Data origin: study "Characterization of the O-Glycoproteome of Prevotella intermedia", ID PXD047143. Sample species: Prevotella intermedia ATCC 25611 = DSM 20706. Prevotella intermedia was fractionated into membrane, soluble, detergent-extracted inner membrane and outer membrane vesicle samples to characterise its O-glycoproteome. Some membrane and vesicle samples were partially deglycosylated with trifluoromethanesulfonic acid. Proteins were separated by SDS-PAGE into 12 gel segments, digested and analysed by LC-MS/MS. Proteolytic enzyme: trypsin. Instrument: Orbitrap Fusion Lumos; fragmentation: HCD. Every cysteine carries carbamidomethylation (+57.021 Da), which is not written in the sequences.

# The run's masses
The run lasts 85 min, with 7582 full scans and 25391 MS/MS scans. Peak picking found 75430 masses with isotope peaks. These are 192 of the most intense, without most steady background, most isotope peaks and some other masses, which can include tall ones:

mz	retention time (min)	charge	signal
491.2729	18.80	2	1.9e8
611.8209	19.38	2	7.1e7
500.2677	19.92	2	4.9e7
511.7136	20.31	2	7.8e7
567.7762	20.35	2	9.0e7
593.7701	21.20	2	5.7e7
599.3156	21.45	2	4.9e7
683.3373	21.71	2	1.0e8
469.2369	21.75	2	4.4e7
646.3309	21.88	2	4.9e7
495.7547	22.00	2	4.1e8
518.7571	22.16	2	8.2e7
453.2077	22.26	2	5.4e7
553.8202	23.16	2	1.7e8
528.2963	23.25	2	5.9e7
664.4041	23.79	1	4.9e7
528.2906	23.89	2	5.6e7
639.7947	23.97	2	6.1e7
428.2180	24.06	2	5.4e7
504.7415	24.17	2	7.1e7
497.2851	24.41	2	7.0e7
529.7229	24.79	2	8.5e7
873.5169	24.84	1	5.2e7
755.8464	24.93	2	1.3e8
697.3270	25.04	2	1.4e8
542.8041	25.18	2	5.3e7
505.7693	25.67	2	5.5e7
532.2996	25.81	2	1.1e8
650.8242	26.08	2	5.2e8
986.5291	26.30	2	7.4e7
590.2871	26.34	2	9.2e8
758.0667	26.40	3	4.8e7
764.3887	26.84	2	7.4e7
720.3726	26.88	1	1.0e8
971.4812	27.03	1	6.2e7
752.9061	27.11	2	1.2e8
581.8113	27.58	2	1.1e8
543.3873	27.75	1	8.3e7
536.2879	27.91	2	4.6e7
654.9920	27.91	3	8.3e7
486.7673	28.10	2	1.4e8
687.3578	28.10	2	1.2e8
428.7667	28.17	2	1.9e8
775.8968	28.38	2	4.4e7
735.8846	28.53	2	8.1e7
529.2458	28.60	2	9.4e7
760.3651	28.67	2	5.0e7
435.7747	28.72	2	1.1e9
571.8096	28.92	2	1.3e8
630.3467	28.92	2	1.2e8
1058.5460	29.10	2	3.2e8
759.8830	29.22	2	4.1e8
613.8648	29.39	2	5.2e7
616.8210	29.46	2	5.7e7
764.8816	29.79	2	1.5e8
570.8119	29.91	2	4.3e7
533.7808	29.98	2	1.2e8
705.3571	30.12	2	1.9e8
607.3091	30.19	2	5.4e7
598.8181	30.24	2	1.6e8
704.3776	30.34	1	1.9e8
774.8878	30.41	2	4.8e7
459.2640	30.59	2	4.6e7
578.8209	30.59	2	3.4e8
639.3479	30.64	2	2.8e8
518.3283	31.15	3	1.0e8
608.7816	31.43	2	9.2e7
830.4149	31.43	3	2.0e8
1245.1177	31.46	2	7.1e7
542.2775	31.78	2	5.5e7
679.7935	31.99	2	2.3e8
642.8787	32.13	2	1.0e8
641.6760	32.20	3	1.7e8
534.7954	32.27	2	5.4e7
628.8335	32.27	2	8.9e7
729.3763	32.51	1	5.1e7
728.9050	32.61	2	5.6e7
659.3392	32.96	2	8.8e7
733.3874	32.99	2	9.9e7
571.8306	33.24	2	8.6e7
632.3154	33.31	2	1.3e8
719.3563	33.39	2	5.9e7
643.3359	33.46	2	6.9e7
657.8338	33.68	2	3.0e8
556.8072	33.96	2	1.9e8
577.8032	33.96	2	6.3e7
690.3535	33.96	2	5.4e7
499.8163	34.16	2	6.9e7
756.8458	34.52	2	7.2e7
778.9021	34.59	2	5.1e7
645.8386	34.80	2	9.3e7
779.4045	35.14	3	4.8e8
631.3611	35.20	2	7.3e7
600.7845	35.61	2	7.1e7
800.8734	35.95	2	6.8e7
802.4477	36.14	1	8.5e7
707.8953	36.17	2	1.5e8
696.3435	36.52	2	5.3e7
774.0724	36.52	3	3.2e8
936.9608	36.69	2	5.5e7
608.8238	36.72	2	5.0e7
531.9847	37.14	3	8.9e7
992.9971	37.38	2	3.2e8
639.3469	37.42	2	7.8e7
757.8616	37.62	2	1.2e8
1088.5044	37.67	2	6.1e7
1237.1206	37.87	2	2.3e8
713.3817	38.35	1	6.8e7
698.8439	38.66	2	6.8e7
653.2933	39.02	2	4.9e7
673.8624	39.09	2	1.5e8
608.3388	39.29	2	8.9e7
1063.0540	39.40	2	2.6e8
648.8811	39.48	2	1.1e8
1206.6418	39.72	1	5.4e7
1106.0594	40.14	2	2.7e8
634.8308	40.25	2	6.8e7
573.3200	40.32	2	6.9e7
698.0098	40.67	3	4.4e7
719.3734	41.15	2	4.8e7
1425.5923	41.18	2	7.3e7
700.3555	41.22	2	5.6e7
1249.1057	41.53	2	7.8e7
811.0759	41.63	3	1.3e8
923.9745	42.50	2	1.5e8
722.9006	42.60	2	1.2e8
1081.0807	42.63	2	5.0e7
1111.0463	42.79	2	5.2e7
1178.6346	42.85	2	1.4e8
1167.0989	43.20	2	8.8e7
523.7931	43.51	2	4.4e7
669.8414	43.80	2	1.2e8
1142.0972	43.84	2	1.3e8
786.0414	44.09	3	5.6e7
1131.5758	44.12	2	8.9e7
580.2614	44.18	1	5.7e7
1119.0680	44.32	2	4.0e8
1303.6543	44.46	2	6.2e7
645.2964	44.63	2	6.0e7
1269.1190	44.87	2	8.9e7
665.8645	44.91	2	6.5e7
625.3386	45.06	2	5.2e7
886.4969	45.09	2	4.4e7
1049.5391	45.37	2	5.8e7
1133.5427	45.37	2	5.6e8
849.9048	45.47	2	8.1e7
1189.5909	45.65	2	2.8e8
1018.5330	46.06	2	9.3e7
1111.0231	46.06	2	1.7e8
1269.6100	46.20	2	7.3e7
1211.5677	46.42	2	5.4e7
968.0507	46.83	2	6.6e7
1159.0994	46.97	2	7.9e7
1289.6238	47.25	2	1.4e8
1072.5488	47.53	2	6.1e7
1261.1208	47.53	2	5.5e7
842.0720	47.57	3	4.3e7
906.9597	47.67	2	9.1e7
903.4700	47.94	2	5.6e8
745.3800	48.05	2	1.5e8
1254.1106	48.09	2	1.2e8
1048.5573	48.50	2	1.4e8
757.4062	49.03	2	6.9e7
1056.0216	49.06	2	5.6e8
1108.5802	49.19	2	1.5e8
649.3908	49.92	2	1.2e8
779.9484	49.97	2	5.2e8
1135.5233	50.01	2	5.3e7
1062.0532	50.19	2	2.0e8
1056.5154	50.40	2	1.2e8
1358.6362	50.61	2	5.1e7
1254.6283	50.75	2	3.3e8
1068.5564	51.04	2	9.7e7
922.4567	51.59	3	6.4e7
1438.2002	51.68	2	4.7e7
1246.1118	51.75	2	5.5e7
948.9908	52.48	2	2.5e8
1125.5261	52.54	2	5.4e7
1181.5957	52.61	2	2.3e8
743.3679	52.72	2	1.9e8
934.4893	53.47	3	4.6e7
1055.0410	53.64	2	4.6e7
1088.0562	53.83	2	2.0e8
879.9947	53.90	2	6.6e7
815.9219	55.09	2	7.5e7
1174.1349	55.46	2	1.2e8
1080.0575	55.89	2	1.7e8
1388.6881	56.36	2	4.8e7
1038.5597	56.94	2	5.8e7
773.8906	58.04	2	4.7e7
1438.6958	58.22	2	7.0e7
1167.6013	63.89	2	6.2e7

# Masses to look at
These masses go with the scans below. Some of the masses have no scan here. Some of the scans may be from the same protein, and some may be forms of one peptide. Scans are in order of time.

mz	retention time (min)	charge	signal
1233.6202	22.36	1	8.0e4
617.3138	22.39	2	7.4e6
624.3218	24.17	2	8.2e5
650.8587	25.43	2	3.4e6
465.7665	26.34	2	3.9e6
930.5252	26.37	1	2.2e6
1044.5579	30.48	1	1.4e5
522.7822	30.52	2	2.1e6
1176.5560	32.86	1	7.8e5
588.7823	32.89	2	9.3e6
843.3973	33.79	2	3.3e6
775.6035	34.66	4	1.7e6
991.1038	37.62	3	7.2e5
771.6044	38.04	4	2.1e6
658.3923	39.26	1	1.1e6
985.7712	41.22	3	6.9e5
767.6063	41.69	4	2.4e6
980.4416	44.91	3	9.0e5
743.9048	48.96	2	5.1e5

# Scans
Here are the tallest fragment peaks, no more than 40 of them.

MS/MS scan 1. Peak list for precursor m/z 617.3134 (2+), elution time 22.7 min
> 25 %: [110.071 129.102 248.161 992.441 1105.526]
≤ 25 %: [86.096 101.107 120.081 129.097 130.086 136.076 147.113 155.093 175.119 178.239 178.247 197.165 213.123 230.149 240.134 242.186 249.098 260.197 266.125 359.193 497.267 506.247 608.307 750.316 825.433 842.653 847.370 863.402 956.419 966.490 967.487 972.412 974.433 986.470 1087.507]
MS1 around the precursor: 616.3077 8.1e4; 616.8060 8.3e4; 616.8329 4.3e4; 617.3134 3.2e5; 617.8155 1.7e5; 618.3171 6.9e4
Best match: KIEIEDEETK
Match confidence: almost certain, 99%
Fragment assignments: 86.096 is imm. L/I, 101.107 is a(1), 129.102 is y(1)-H2O, 130.086 is y(1)-NH3, 147.113 is y(1), 230.149 is y(2)-H2O, 242.186 is b(2), 248.161 is y(2), 359.193 is y(3)-H2O, 506.247 is y(4), 608.307 is precursor-H2O²⁺, 750.316 is y(6), 863.402 is y(7), 974.433 is y(8)-H2O, 986.470 is b(8), 992.441 is y(8), 1087.507 is b(9), 1105.526 is y(9)

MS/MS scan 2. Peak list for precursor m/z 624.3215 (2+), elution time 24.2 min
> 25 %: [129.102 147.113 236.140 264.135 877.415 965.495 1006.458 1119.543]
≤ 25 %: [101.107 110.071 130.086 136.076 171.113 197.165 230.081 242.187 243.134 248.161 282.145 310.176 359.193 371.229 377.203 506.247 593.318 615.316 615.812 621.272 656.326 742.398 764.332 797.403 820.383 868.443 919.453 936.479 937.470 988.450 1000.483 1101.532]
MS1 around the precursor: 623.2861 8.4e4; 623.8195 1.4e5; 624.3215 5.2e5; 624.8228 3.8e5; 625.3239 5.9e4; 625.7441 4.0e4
Against scan 1, this peptide measures about 14.02 Da heavier. Shared peaks include that scan's b(2), y(1), y(2) and y(4). Shifted by that mass: scan 1's b(8) to 1000.483, b(9) to 1101.532, y(6) to 764.332, y(7) to 877.415, y(8) to 1006.458.
Best match: KIEIE(me)DEETK
Match confidence: highly likely, 90%
Fragment assignments: 101.107 is a(1), 129.102 is y(1)-H2O, 130.086 is y(1)-NH3, 147.113 is y(1), 242.187 is b(2), 243.134 is int(IE), 248.161 is y(2), 359.193 is y(3)-H2O, 371.229 is b(3), 377.203 is y(3), 506.247 is y(4), 615.316 is precursor-H2O²⁺, 615.812 is precursor-NH3²⁺, 621.272 is y(5), 742.398 is b(6), 764.332 is y(6), 877.415 is y(7), 988.450 is y(8)-H2O, 1000.483 is b(8), 1006.458 is y(8), 1101.532 is b(9), 1119.543 is y(9)

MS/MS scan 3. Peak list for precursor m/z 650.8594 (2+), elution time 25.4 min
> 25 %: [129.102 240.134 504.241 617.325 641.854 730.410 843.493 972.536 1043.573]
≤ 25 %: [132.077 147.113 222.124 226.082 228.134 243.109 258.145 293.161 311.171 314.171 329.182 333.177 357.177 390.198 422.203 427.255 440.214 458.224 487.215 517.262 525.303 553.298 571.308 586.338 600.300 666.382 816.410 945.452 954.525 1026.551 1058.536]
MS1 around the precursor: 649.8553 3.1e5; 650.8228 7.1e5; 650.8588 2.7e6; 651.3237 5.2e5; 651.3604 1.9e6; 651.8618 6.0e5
Best match: EKAELILNGGEK
Match confidence: almost certain, 99%
Fragment assignments: 129.102 is y(1)-H2O, 147.113 is y(1), 228.134 is int(LN), 240.134 is b(2)-H2O, 258.145 is b(2), 311.171 is b(3)-H2O, 314.171 is int(AEL), 329.182 is b(3), 333.177 is y(3), 390.198 is y(4), 427.255 is int(AELI), 440.214 is b(4)-H2O, 458.224 is b(4), 487.215 is y(5)-NH3, 504.241 is y(5), 553.298 is b(5)-H2O, 571.308 is b(5), 586.338 is y(11)²⁺, 600.300 is y(6)-NH3, 617.325 is y(6), 641.854 is precursor-H2O²⁺, 666.382 is b(6)-H2O, 730.410 is y(7), 843.493 is y(8), 954.525 is y(9)-H2O, 972.536 is y(9), 1026.551 is y(10)-NH3, 1043.573 is y(10)
Probably co-isolated: NQIEGELPEGSK/2 at m/z 650.82, with 243.109 is b(2), 517.262 is y(5), 816.410 is y(8), 945.452 is y(9), 1058.536 is y(10)

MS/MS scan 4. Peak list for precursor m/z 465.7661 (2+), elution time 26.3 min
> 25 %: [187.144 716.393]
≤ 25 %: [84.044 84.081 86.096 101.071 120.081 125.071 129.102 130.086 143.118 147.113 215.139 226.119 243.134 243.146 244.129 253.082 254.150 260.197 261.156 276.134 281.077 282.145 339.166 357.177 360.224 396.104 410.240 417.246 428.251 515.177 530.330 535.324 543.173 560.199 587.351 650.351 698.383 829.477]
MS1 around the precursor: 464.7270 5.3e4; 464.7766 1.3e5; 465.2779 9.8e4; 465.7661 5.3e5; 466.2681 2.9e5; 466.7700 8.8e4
Best match: TLEGIGVNK
Match confidence: almost certain, 99%
Fragment assignments: 84.044 is imm. E-H2O, 84.081 is imm. K-NH3, 86.096 is imm. L/I, 129.102 is y(1)-H2O, 130.086 is y(1)-NH3, 147.113 is y(1), 187.144 is a(2), 215.139 is b(2), 243.134 is int(LE), 243.146 is y(2)-H2O, 244.129 is y(2)-NH3, 261.156 is y(2), 357.177 is int(EGIG), 360.224 is y(3), 417.246 is y(4), 530.330 is y(5), 587.351 is y(6), 698.383 is y(7)-H2O, 716.393 is y(7), 829.477 is y(8)

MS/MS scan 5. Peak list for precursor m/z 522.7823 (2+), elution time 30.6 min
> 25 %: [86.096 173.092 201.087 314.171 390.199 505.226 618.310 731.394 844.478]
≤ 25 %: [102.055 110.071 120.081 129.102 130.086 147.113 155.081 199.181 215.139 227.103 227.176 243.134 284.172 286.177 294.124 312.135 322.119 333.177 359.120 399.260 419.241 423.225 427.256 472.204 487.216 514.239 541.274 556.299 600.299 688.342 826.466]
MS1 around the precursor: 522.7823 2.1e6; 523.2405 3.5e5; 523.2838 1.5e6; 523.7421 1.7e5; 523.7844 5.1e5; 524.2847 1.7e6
Relative to scan 3, the neutral mass is about 256.15 Da lighter. The peaks in common include scan 3's y(1), y(3) and y(4).
Best match: AELILN(deam)GGEK
Match confidence: almost certain, 99%
Fragment assignments: 86.096 is imm. L/I, 102.055 is imm. E, 129.102 is y(1)-H2O, 130.086 is y(1)-NH3, 147.113 is y(1), 173.092 is a(2), 199.181 is int(LI-CO), 201.087 is b(2), 215.139 is int(EL-CO), 227.176 is int(LI), 243.134 is int(EL), 286.177 is a(3), 314.171 is b(3), 333.177 is y(3), 359.120 is int(N(deam)GGE), 390.199 is y(4), 399.260 is a(4), 427.256 is b(4), 487.216 is y(5)-H2O, 505.226 is y(5), 600.299 is y(6)-H2O, 618.310 is y(6), 731.394 is y(7), 826.466 is y(8)-H2O, 844.478 is y(8)

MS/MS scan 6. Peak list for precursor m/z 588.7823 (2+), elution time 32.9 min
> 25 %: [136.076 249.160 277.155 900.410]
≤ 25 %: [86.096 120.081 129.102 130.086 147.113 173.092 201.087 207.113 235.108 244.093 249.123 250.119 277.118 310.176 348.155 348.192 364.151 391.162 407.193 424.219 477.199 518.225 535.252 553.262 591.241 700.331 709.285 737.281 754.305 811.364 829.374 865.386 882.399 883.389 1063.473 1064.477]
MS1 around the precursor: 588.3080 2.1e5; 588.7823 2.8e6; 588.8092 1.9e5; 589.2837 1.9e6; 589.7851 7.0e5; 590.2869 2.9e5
Best match: LYAEFENYK
Match confidence: almost certain, 99%
Fragment assignments: 86.096 is imm. L/I, 120.081 is imm. F, 129.102 is y(1)-H2O, 130.086 is y(1)-NH3, 136.076 is imm. Y, 147.113 is y(1), 173.092 is int(AE-CO), 201.087 is int(AE), 207.113 is int(YA-CO), 235.108 is int(YA), 244.093 is int(EN), 249.123 is int(EF-CO), 249.160 is a(2), 277.118 is int(EF), 277.155 is b(2), 310.176 is y(2), 348.155 is int(AEF), 348.192 is b(3), 364.151 is int(YAE), 391.162 is int(FEN), 407.193 is y(3)-NH3, 424.219 is y(3), 477.199 is int(AEFE), 535.252 is y(4)-H2O, 553.262 is y(4), 700.331 is y(5), 811.364 is y(6)-H2O, 829.374 is y(6), 882.399 is y(7)-H2O, 883.389 is y(7)-NH3, 900.410 is y(7), 1063.473 is y(8)

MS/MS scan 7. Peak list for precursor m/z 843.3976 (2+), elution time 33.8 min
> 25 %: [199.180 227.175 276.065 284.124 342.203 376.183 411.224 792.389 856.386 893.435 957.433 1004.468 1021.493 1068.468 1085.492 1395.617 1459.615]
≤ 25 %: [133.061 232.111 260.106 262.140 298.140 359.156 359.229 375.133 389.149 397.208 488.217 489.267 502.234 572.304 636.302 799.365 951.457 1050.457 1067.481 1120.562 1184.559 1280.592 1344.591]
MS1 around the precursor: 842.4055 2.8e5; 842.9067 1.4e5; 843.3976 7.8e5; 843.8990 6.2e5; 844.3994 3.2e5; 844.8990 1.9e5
Best match: IIDCVQTGYM(ox)LNDK
Match confidence: almost certain, 99%
Fragment assignments: 199.180 is a(2), 227.175 is b(2), 232.111 is int(CV-CO), 260.106 is int(CV), 262.140 is y(2), 276.065 is int(DC), 342.203 is b(3), 359.156 is y(3)-NH3, 375.133 is int(DCV), 376.183 is y(3), 389.149 is int(IDC), 488.217 is int(IDCV), 489.267 is y(4), 502.234 is b(4), 572.304 is y(5)-CH4SO, 636.302 is y(5), 792.389 is y(7)-CH4SO, 799.365 is y(6), 856.386 is y(7), 893.435 is y(8)-CH4SO, 957.433 is y(8), 1021.493 is y(9)-CH4SO, 1067.481 is y(9)-H2O, 1068.468 is y(9)-NH3, 1085.492 is y(9), 1120.562 is y(10)-CH4SO, 1184.559 is y(10), 1280.592 is y(11)-CH4SO, 1344.591 is y(11), 1395.617 is y(12)-CH4SO, 1459.615 is y(12)

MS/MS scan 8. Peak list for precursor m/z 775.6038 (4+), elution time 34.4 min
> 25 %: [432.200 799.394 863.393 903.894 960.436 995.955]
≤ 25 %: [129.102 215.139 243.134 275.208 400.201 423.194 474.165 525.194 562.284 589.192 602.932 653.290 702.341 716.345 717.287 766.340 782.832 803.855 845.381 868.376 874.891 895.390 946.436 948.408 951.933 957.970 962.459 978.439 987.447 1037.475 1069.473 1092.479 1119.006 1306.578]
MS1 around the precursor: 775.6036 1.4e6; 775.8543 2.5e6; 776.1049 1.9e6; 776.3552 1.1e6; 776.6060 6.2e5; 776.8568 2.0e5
Best match: IETEDKDFNVDYHEAIAM(ox)VPGM(ox)GDDKK
Match confidence: almost certain, 99%
Fragment assignments: 129.102 is y(1)-H2O, 215.139 is a(2), 243.134 is b(2), 275.208 is y(2), 400.201 is y(8)-CH4SO²⁺, 423.194 is y(8)-H2O²⁺, 432.200 is y(8)²⁺, 474.165 is int(PGM(ox)GD), 562.284 is y(5), 589.192 is int(PGM(ox)GDD), 602.932 is b(15)³⁺, 702.341 is y(7)-CH4SO, 716.345 is b(6), 766.340 is y(7), 799.394 is y(8)-CH4SO, 803.855 is b(13)²⁺, 845.381 is y(8)-H2O, 863.393 is y(8), 868.376 is b(14)²⁺, 903.894 is b(15)²⁺, 960.436 is b(16)²⁺, 962.459 is y(9), 978.439 is b(8), 987.447 is b(17)-NH3²⁺, 995.955 is b(17)²⁺, 1069.473 is b(18)²⁺, 1092.479 is b(9), 1119.006 is b(19)²⁺, 1306.578 is b(11)

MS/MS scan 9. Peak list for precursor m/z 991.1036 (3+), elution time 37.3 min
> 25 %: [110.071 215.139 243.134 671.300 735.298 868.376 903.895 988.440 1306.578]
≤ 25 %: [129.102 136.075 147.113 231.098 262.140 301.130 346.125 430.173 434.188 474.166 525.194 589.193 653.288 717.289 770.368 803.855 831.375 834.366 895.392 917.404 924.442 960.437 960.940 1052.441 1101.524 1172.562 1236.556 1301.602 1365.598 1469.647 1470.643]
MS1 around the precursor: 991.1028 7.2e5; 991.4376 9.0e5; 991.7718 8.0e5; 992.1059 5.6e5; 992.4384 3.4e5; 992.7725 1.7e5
Against scan 8, this peptide measures about 128.10 Da lighter. Shared peaks include scan 8's b(2), b(11), b(13)²⁺, b(14)²⁺, b(15)²⁺ and b(16)²⁺. Moved by the same mass: scan 8's y(2) to 147.113 (y(1) here), y(5) to 434.188 (y(4) here), y(8) to 735.298 (y(7) here), y(9) to 834.366 (y(8) here).
Best match: IETEDKDFNVDYHEAIAM(ox)VPGM(ox)GDDK
Match confidence: almost certain, 99%
Fragment assignments: 110.071 is imm. H, 129.102 is y(1)-H2O, 136.075 is imm. Y, 147.113 is y(1), 215.139 is a(2), 231.098 is int(ET), 243.134 is b(2), 262.140 is y(2), 301.130 is int(YH), 346.125 is int(TED), 430.173 is int(YHE), 434.188 is y(4), 474.166 is int(PGM(ox)GD), 589.193 is int(PGM(ox)GDD), 671.300 is y(7)-CH4SO, 717.289 is y(7)-H2O, 735.298 is y(7), 770.368 is y(8)-CH4SO, 803.855 is b(13)²⁺, 831.375 is b(7), 834.366 is y(8), 868.376 is b(14)²⁺, 903.895 is b(15)²⁺, 917.404 is y(9)-CH4SO, 960.437 is b(16)²⁺, 960.940 is b(16)²⁺ 13C, 988.440 is y(10)-CH4SO, 1052.441 is y(10), 1101.524 is y(11)-CH4SO, 1172.562 is y(12)-CH4SO, 1236.556 is y(12), 1301.602 is y(13)-CH4SO, 1306.578 is b(11), 1365.598 is y(13), 1469.647 is b(12), 1470.643 is b(12) 13C

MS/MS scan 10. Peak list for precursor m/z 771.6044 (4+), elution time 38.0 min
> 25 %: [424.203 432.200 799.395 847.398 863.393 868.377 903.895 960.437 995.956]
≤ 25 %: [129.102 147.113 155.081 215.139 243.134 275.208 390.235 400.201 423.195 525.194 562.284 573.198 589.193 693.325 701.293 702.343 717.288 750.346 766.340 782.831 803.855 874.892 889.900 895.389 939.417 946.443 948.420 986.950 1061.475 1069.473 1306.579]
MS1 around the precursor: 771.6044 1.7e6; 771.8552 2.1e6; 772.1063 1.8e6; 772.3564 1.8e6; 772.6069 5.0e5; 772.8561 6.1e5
Relative to scan 8, the neutral mass is about 16.00 Da lighter. Recurring here: that scan's b(13)²⁺, b(14)²⁺, b(15)²⁺, b(16)²⁺, b(17)²⁺, b(18)²⁺, y(2) and y(5). Shifted by that mass, divided by the ion's charge: scan 8's y(7) to 750.346, y(8) to 847.398, y(8)²⁺ to 424.203.
Best match: IETEDKDFNVDYHEAIAM(ox)VPGMGDDKK
Match confidence: highly likely, 90%
Other possibilities: IETEDKDFNVDYHEAIAMVPGM(ox)GDDKK, less likely, 10%
Fragment assignments (best match): 129.102 is y(1)-H2O, 147.113 is y(1), 155.081 is int(PG), 215.139 is a(2), 243.134 is b(2), 275.208 is y(2), 390.235 is y(3), 424.203 is y(8)²⁺, 562.284 is y(5), 573.198 is int(PGMGDD), 693.325 is y(6), 750.346 is y(7), 803.855 is b(13)²⁺, 847.398 is y(8), 868.377 is b(14)²⁺, 895.389 is b(15)-NH3²⁺, 903.895 is b(15)²⁺, 960.437 is b(16)²⁺, 986.950 is b(17)-H2O²⁺, 995.956 is b(17)²⁺, 1069.473 is b(18)²⁺, 1306.579 is b(11)

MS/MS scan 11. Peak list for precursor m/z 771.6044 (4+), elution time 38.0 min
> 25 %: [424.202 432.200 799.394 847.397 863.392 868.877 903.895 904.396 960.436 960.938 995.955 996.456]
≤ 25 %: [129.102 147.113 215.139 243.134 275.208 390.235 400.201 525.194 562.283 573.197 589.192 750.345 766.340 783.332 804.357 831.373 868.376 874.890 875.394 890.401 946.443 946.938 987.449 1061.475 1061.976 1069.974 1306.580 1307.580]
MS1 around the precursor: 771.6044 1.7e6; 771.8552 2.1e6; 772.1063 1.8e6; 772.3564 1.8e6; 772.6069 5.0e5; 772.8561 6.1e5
Same precursor as scan 10 and at about the same time. A modification may sit on another residue here, which would move the fragments between the two sites. Recurring here: scan 10's b(14)²⁺, b(15)²⁺, b(16)²⁺, b(17)²⁺, y(1), y(2), y(3) and y(5).
Best match: IETEDKDFNVDYHEAIAMVPGM(ox)GDDKK
Match confidence: more likely than not, 70%
Other possibilities: IETEDKDFNVDYHEAIAM(ox)VPGMGDDKK, less likely, 30%
Fragment assignments (best match): 129.102 is y(1)-H2O, 147.113 is y(1), 215.139 is a(2), 243.134 is b(2), 275.208 is y(2), 390.235 is y(3), 400.201 is y(8)-CH4SO²⁺, 432.200 is y(8)²⁺, 562.283 is y(5), 589.192 is int(PGM(ox)GDD), 766.340 is y(7), 799.394 is y(8)-CH4SO, 831.373 is b(7), 863.392 is y(8), 868.376 is b(14)²⁺, 868.877 is b(14)²⁺ 13C, 903.895 is b(15)²⁺, 904.396 is b(15)²⁺ 13C, 946.938 is y(17)²⁺, 960.436 is b(16)²⁺, 960.938 is b(16)²⁺ 13C, 987.449 is b(17)-NH3²⁺, 995.955 is b(17)²⁺, 996.456 is y(18)²⁺, 1061.475 is b(18)²⁺, 1061.976 is b(18)²⁺ 13C, 1306.580 is b(11), 1307.580 is b(11) 13C

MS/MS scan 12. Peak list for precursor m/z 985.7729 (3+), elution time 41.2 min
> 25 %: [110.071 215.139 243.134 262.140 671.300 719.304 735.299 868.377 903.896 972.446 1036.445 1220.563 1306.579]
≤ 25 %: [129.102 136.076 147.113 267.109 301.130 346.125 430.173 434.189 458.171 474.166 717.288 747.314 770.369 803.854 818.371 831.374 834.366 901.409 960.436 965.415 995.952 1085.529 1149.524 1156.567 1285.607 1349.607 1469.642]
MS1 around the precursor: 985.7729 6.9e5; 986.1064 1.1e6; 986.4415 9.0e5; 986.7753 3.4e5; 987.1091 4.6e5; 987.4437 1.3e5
Relative to scan 9, this peptide measures about 15.99 Da lighter. Recurring here: scan 9's b(14)²⁺, b(15)²⁺, b(16)²⁺, y(1), y(2), y(4), y(7) and y(8). Moved by the same mass: that scan's y(10) to 1036.445, y(12) to 1220.563, y(13) to 1349.607.
Best match: IETEDKDFNVDYHEAIAMVPGM(ox)GDDK
Match confidence: highly likely, 85%
Other possibilities: IETEDKDFNVDYHEAIAM(ox)VPGMGDDK, less likely, 10%
Fragment assignments (best match): 110.071 is imm. H, 129.102 is y(1)-H2O, 136.076 is imm. Y, 147.113 is y(1), 215.139 is a(2), 243.134 is b(2), 262.140 is y(2), 267.109 is int(HE), 301.130 is int(YH), 346.125 is int(TED), 430.173 is int(YHE), 434.189 is y(4), 474.166 is int(PGM(ox)GD), 671.300 is y(7)-CH4SO, 717.288 is y(7)-H2O, 735.299 is y(7), 770.369 is y(8)-CH4SO, 803.854 is b(13)²⁺, 831.374 is b(7), 834.366 is y(8), 868.377 is b(14)²⁺, 901.409 is y(9)-CH4SO, 903.896 is b(15)²⁺, 960.436 is b(16)²⁺, 965.415 is y(9), 972.446 is y(10)-CH4SO, 995.952 is b(17)²⁺, 1036.445 is y(10), 1085.529 is y(11)-CH4SO, 1149.524 is y(11), 1156.567 is y(12)-CH4SO, 1220.563 is y(12), 1285.607 is y(13)-CH4SO, 1306.579 is b(11), 1349.607 is y(13), 1469.642 is b(12)

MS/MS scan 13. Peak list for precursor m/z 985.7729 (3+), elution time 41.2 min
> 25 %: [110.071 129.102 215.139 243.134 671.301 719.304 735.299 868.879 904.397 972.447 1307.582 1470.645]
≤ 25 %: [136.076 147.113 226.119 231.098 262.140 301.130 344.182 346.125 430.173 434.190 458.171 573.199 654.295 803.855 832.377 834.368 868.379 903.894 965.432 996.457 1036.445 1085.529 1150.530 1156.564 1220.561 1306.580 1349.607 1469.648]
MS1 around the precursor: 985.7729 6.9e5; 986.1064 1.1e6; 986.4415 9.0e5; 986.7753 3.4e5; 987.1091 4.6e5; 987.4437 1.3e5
Same precursor as scan 12 and at about the same time. Recurring here: scan 12's y(1), y(2), y(4), y(7), y(8), y(10), y(12) and y(13).
Best match: IETEDKDFNVDYHEAIAMVPGM(ox)GDDK
Match confidence: highly likely, 85%
Other possibilities: IETEDKDFNVDYHEAIAM(ox)VPGMGDDK, less likely, 10%
Fragment assignments (best match): 110.071 is imm. H, 129.102 is y(1)-H2O, 136.076 is imm. Y, 147.113 is y(1), 215.139 is a(2), 231.098 is int(ET), 243.134 is b(2), 262.140 is y(2), 301.130 is int(YH), 344.182 is b(3), 346.125 is int(TED), 430.173 is int(YHE), 434.190 is y(4), 671.301 is y(7)-CH4SO, 735.299 is y(7), 803.855 is b(13)²⁺, 834.368 is y(8), 868.379 is b(14)²⁺, 903.894 is b(15)²⁺, 972.447 is y(10)-CH4SO, 1036.445 is y(10), 1085.529 is y(11)-CH4SO, 1150.530 is b(20)-H2O²⁺, 1156.564 is y(12)-CH4SO, 1220.561 is y(12), 1306.580 is b(11), 1307.582 is b(11) 13C, 1349.607 is y(13), 1469.648 is b(12)

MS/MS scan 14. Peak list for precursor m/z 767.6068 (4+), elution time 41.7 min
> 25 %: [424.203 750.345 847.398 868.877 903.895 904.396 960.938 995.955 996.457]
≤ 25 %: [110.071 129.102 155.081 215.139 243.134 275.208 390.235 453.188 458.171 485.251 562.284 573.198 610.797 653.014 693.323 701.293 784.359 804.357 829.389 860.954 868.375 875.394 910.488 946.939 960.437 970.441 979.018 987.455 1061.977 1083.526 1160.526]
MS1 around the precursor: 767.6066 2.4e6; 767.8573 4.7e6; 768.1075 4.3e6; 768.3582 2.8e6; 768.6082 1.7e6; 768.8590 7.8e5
Compared with scan 10, the neutral mass is about 15.99 Da lighter. Recurring here: that scan's b(17)²⁺, y(2), y(3), y(5), y(6), y(7), y(8) and y(8)²⁺.
Best match: IETEDKDFNVDYHEAIAMVPGMGDDKK
Match confidence: highly likely, 90%
Fragment assignments: 110.071 is imm. H, 129.102 is y(1)-H2O, 155.081 is int(PG), 215.139 is a(2), 243.134 is b(2), 275.208 is y(2), 390.235 is y(3), 424.203 is y(8)²⁺, 458.171 is int(PGMGD), 562.284 is y(5), 573.198 is int(PGMGDD), 693.323 is y(6), 750.345 is y(7), 829.389 is y(8)-H2O, 847.398 is y(8), 868.375 is b(14)²⁺, 903.895 is b(15)²⁺, 904.396 is b(15)²⁺ 13C, 960.437 is b(16)²⁺, 960.938 is b(16)²⁺ 13C, 995.955 is b(17)²⁺, 996.457 is b(17)²⁺ 13C

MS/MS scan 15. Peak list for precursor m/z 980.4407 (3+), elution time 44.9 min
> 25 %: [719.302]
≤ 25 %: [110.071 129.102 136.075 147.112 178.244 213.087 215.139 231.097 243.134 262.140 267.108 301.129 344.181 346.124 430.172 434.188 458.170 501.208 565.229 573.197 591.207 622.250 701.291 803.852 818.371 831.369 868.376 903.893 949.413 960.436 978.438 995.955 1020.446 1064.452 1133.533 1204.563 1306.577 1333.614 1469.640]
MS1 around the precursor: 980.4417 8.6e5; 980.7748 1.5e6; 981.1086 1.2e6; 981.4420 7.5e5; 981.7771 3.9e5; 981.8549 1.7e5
Relative to scan 12, this peptide measures about 16.00 Da lighter. Recurring here: scan 12's b(13)²⁺, b(14)²⁺, b(15)²⁺, b(16)²⁺, b(17)²⁺, y(1), y(2) and y(4). Moved by the same mass: that scan's y(7) to 719.302, y(8) to 818.371, y(9) to 949.413, y(10) to 1020.446, y(11) to 1133.533.
Best match: IETEDKDFNVDYHEAIAMVPGMGDDK
Match confidence: almost certain, 99%
Fragment assignments: 110.071 is imm. H, 129.102 is y(1)-H2O, 136.075 is imm. Y, 147.112 is y(1), 213.087 is int(ET-H2O), 215.139 is a(2), 231.097 is int(ET), 243.134 is b(2), 262.140 is y(2), 267.108 is int(HE), 301.129 is int(YH), 344.181 is b(3), 346.124 is int(TED), 430.172 is int(YHE), 434.188 is y(4), 458.170 is int(PGMGD), 501.208 is int(YHEA), 565.229 is y(5), 573.197 is int(PGMGDD), 622.250 is y(6), 701.291 is y(7)-H2O, 719.302 is y(7), 803.852 is b(13)²⁺, 818.371 is y(8), 831.369 is b(7), 868.376 is b(14)²⁺, 903.893 is b(15)²⁺, 949.413 is y(9), 960.436 is b(16)²⁺, 978.438 is b(8), 995.955 is b(17)²⁺, 1020.446 is y(10), 1133.533 is y(11), 1204.563 is y(12), 1306.577 is b(11), 1333.614 is y(13), 1469.640 is b(12)

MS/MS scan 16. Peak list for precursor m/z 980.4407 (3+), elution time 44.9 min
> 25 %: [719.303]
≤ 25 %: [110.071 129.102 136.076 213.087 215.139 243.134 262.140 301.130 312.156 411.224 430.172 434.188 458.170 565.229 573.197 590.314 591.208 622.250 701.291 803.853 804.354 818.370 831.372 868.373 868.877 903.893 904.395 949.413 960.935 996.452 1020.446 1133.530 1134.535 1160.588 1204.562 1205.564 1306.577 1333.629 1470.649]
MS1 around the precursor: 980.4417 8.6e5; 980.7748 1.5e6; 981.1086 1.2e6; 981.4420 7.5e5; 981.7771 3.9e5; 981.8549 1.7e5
The same precursor as scan 15 and at about the same time. The peaks in common include that scan's y(5), y(6), y(7), y(8), y(9), y(10), y(11) and y(12).
Best match: IETEDKDFNVDYHEAIAMVPGMGDDK
Match confidence: almost certain, 99%
Fragment assignments: 110.071 is imm. H, 129.102 is y(1)-H2O, 136.076 is imm. Y, 215.139 is a(2), 243.134 is b(2), 262.140 is y(2), 301.130 is int(YH), 430.172 is int(YHE), 434.188 is y(4), 458.170 is int(PGMGD), 565.229 is y(5), 573.197 is int(PGMGDD), 622.250 is y(6), 701.291 is y(7)-H2O, 719.303 is y(7), 803.853 is b(13)²⁺, 804.354 is b(13)²⁺ 13C, 818.370 is y(8), 831.372 is b(7), 868.373 is b(14)²⁺, 868.877 is b(14)²⁺ 13C, 903.893 is b(15)²⁺, 949.413 is y(9), 1020.446 is y(10), 1133.530 is y(11), 1134.535 is y(11) 13C, 1204.562 is y(12), 1205.564 is y(12) 13C, 1306.577 is b(11)

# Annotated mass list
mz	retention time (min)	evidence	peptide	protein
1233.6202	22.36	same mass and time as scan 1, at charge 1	KIEIEDEETK	grpE
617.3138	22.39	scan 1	KIEIEDEETK	grpE
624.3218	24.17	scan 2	KIEIE(me)DEETK	grpE
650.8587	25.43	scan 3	EKAELILNGGEK	grpE
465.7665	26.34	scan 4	TLEGIGVNK	grpE
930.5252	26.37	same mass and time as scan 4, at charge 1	TLEGIGVNK	grpE
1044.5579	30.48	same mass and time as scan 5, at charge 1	AELILN(deam)GGEK	grpE
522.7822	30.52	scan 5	AELILN(deam)GGEK	grpE
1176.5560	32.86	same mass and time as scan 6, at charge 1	LYAEFENYK	grpE
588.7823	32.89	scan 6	LYAEFENYK	grpE
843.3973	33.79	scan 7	IIDCVQTGYM(ox)LNDK	grpE
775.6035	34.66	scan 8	IETEDKDFNVDYHEAIAM(ox)VPGM(ox)GDDKK	grpE
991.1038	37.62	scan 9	IETEDKDFNVDYHEAIAM(ox)VPGM(ox)GDDK	grpE
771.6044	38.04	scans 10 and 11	IETEDKDFNVDYHEAIAM(ox)VPGMGDDKK (site uncertain)	grpE
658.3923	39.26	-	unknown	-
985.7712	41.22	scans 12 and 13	IETEDKDFNVDYHEAIAMVPGM(ox)GDDK (site uncertain)	grpE
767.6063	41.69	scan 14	IETEDKDFNVDYHEAIAMVPGMGDDKK	grpE
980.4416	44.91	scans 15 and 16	IETEDKDFNVDYHEAIAMVPGMGDDK	grpE
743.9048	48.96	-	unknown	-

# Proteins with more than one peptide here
- Scans 1, 2, 3, 4, 5, 6, 7, 8, 9, 10, 11, 12, 13, 14, 15 and 16: 8 peptides of Protein GrpE (grpE, A0A1P8JL45). These scans cover residues 7-16, 73-81, 87-98, 138-173 and 176-189 of its 200 residues.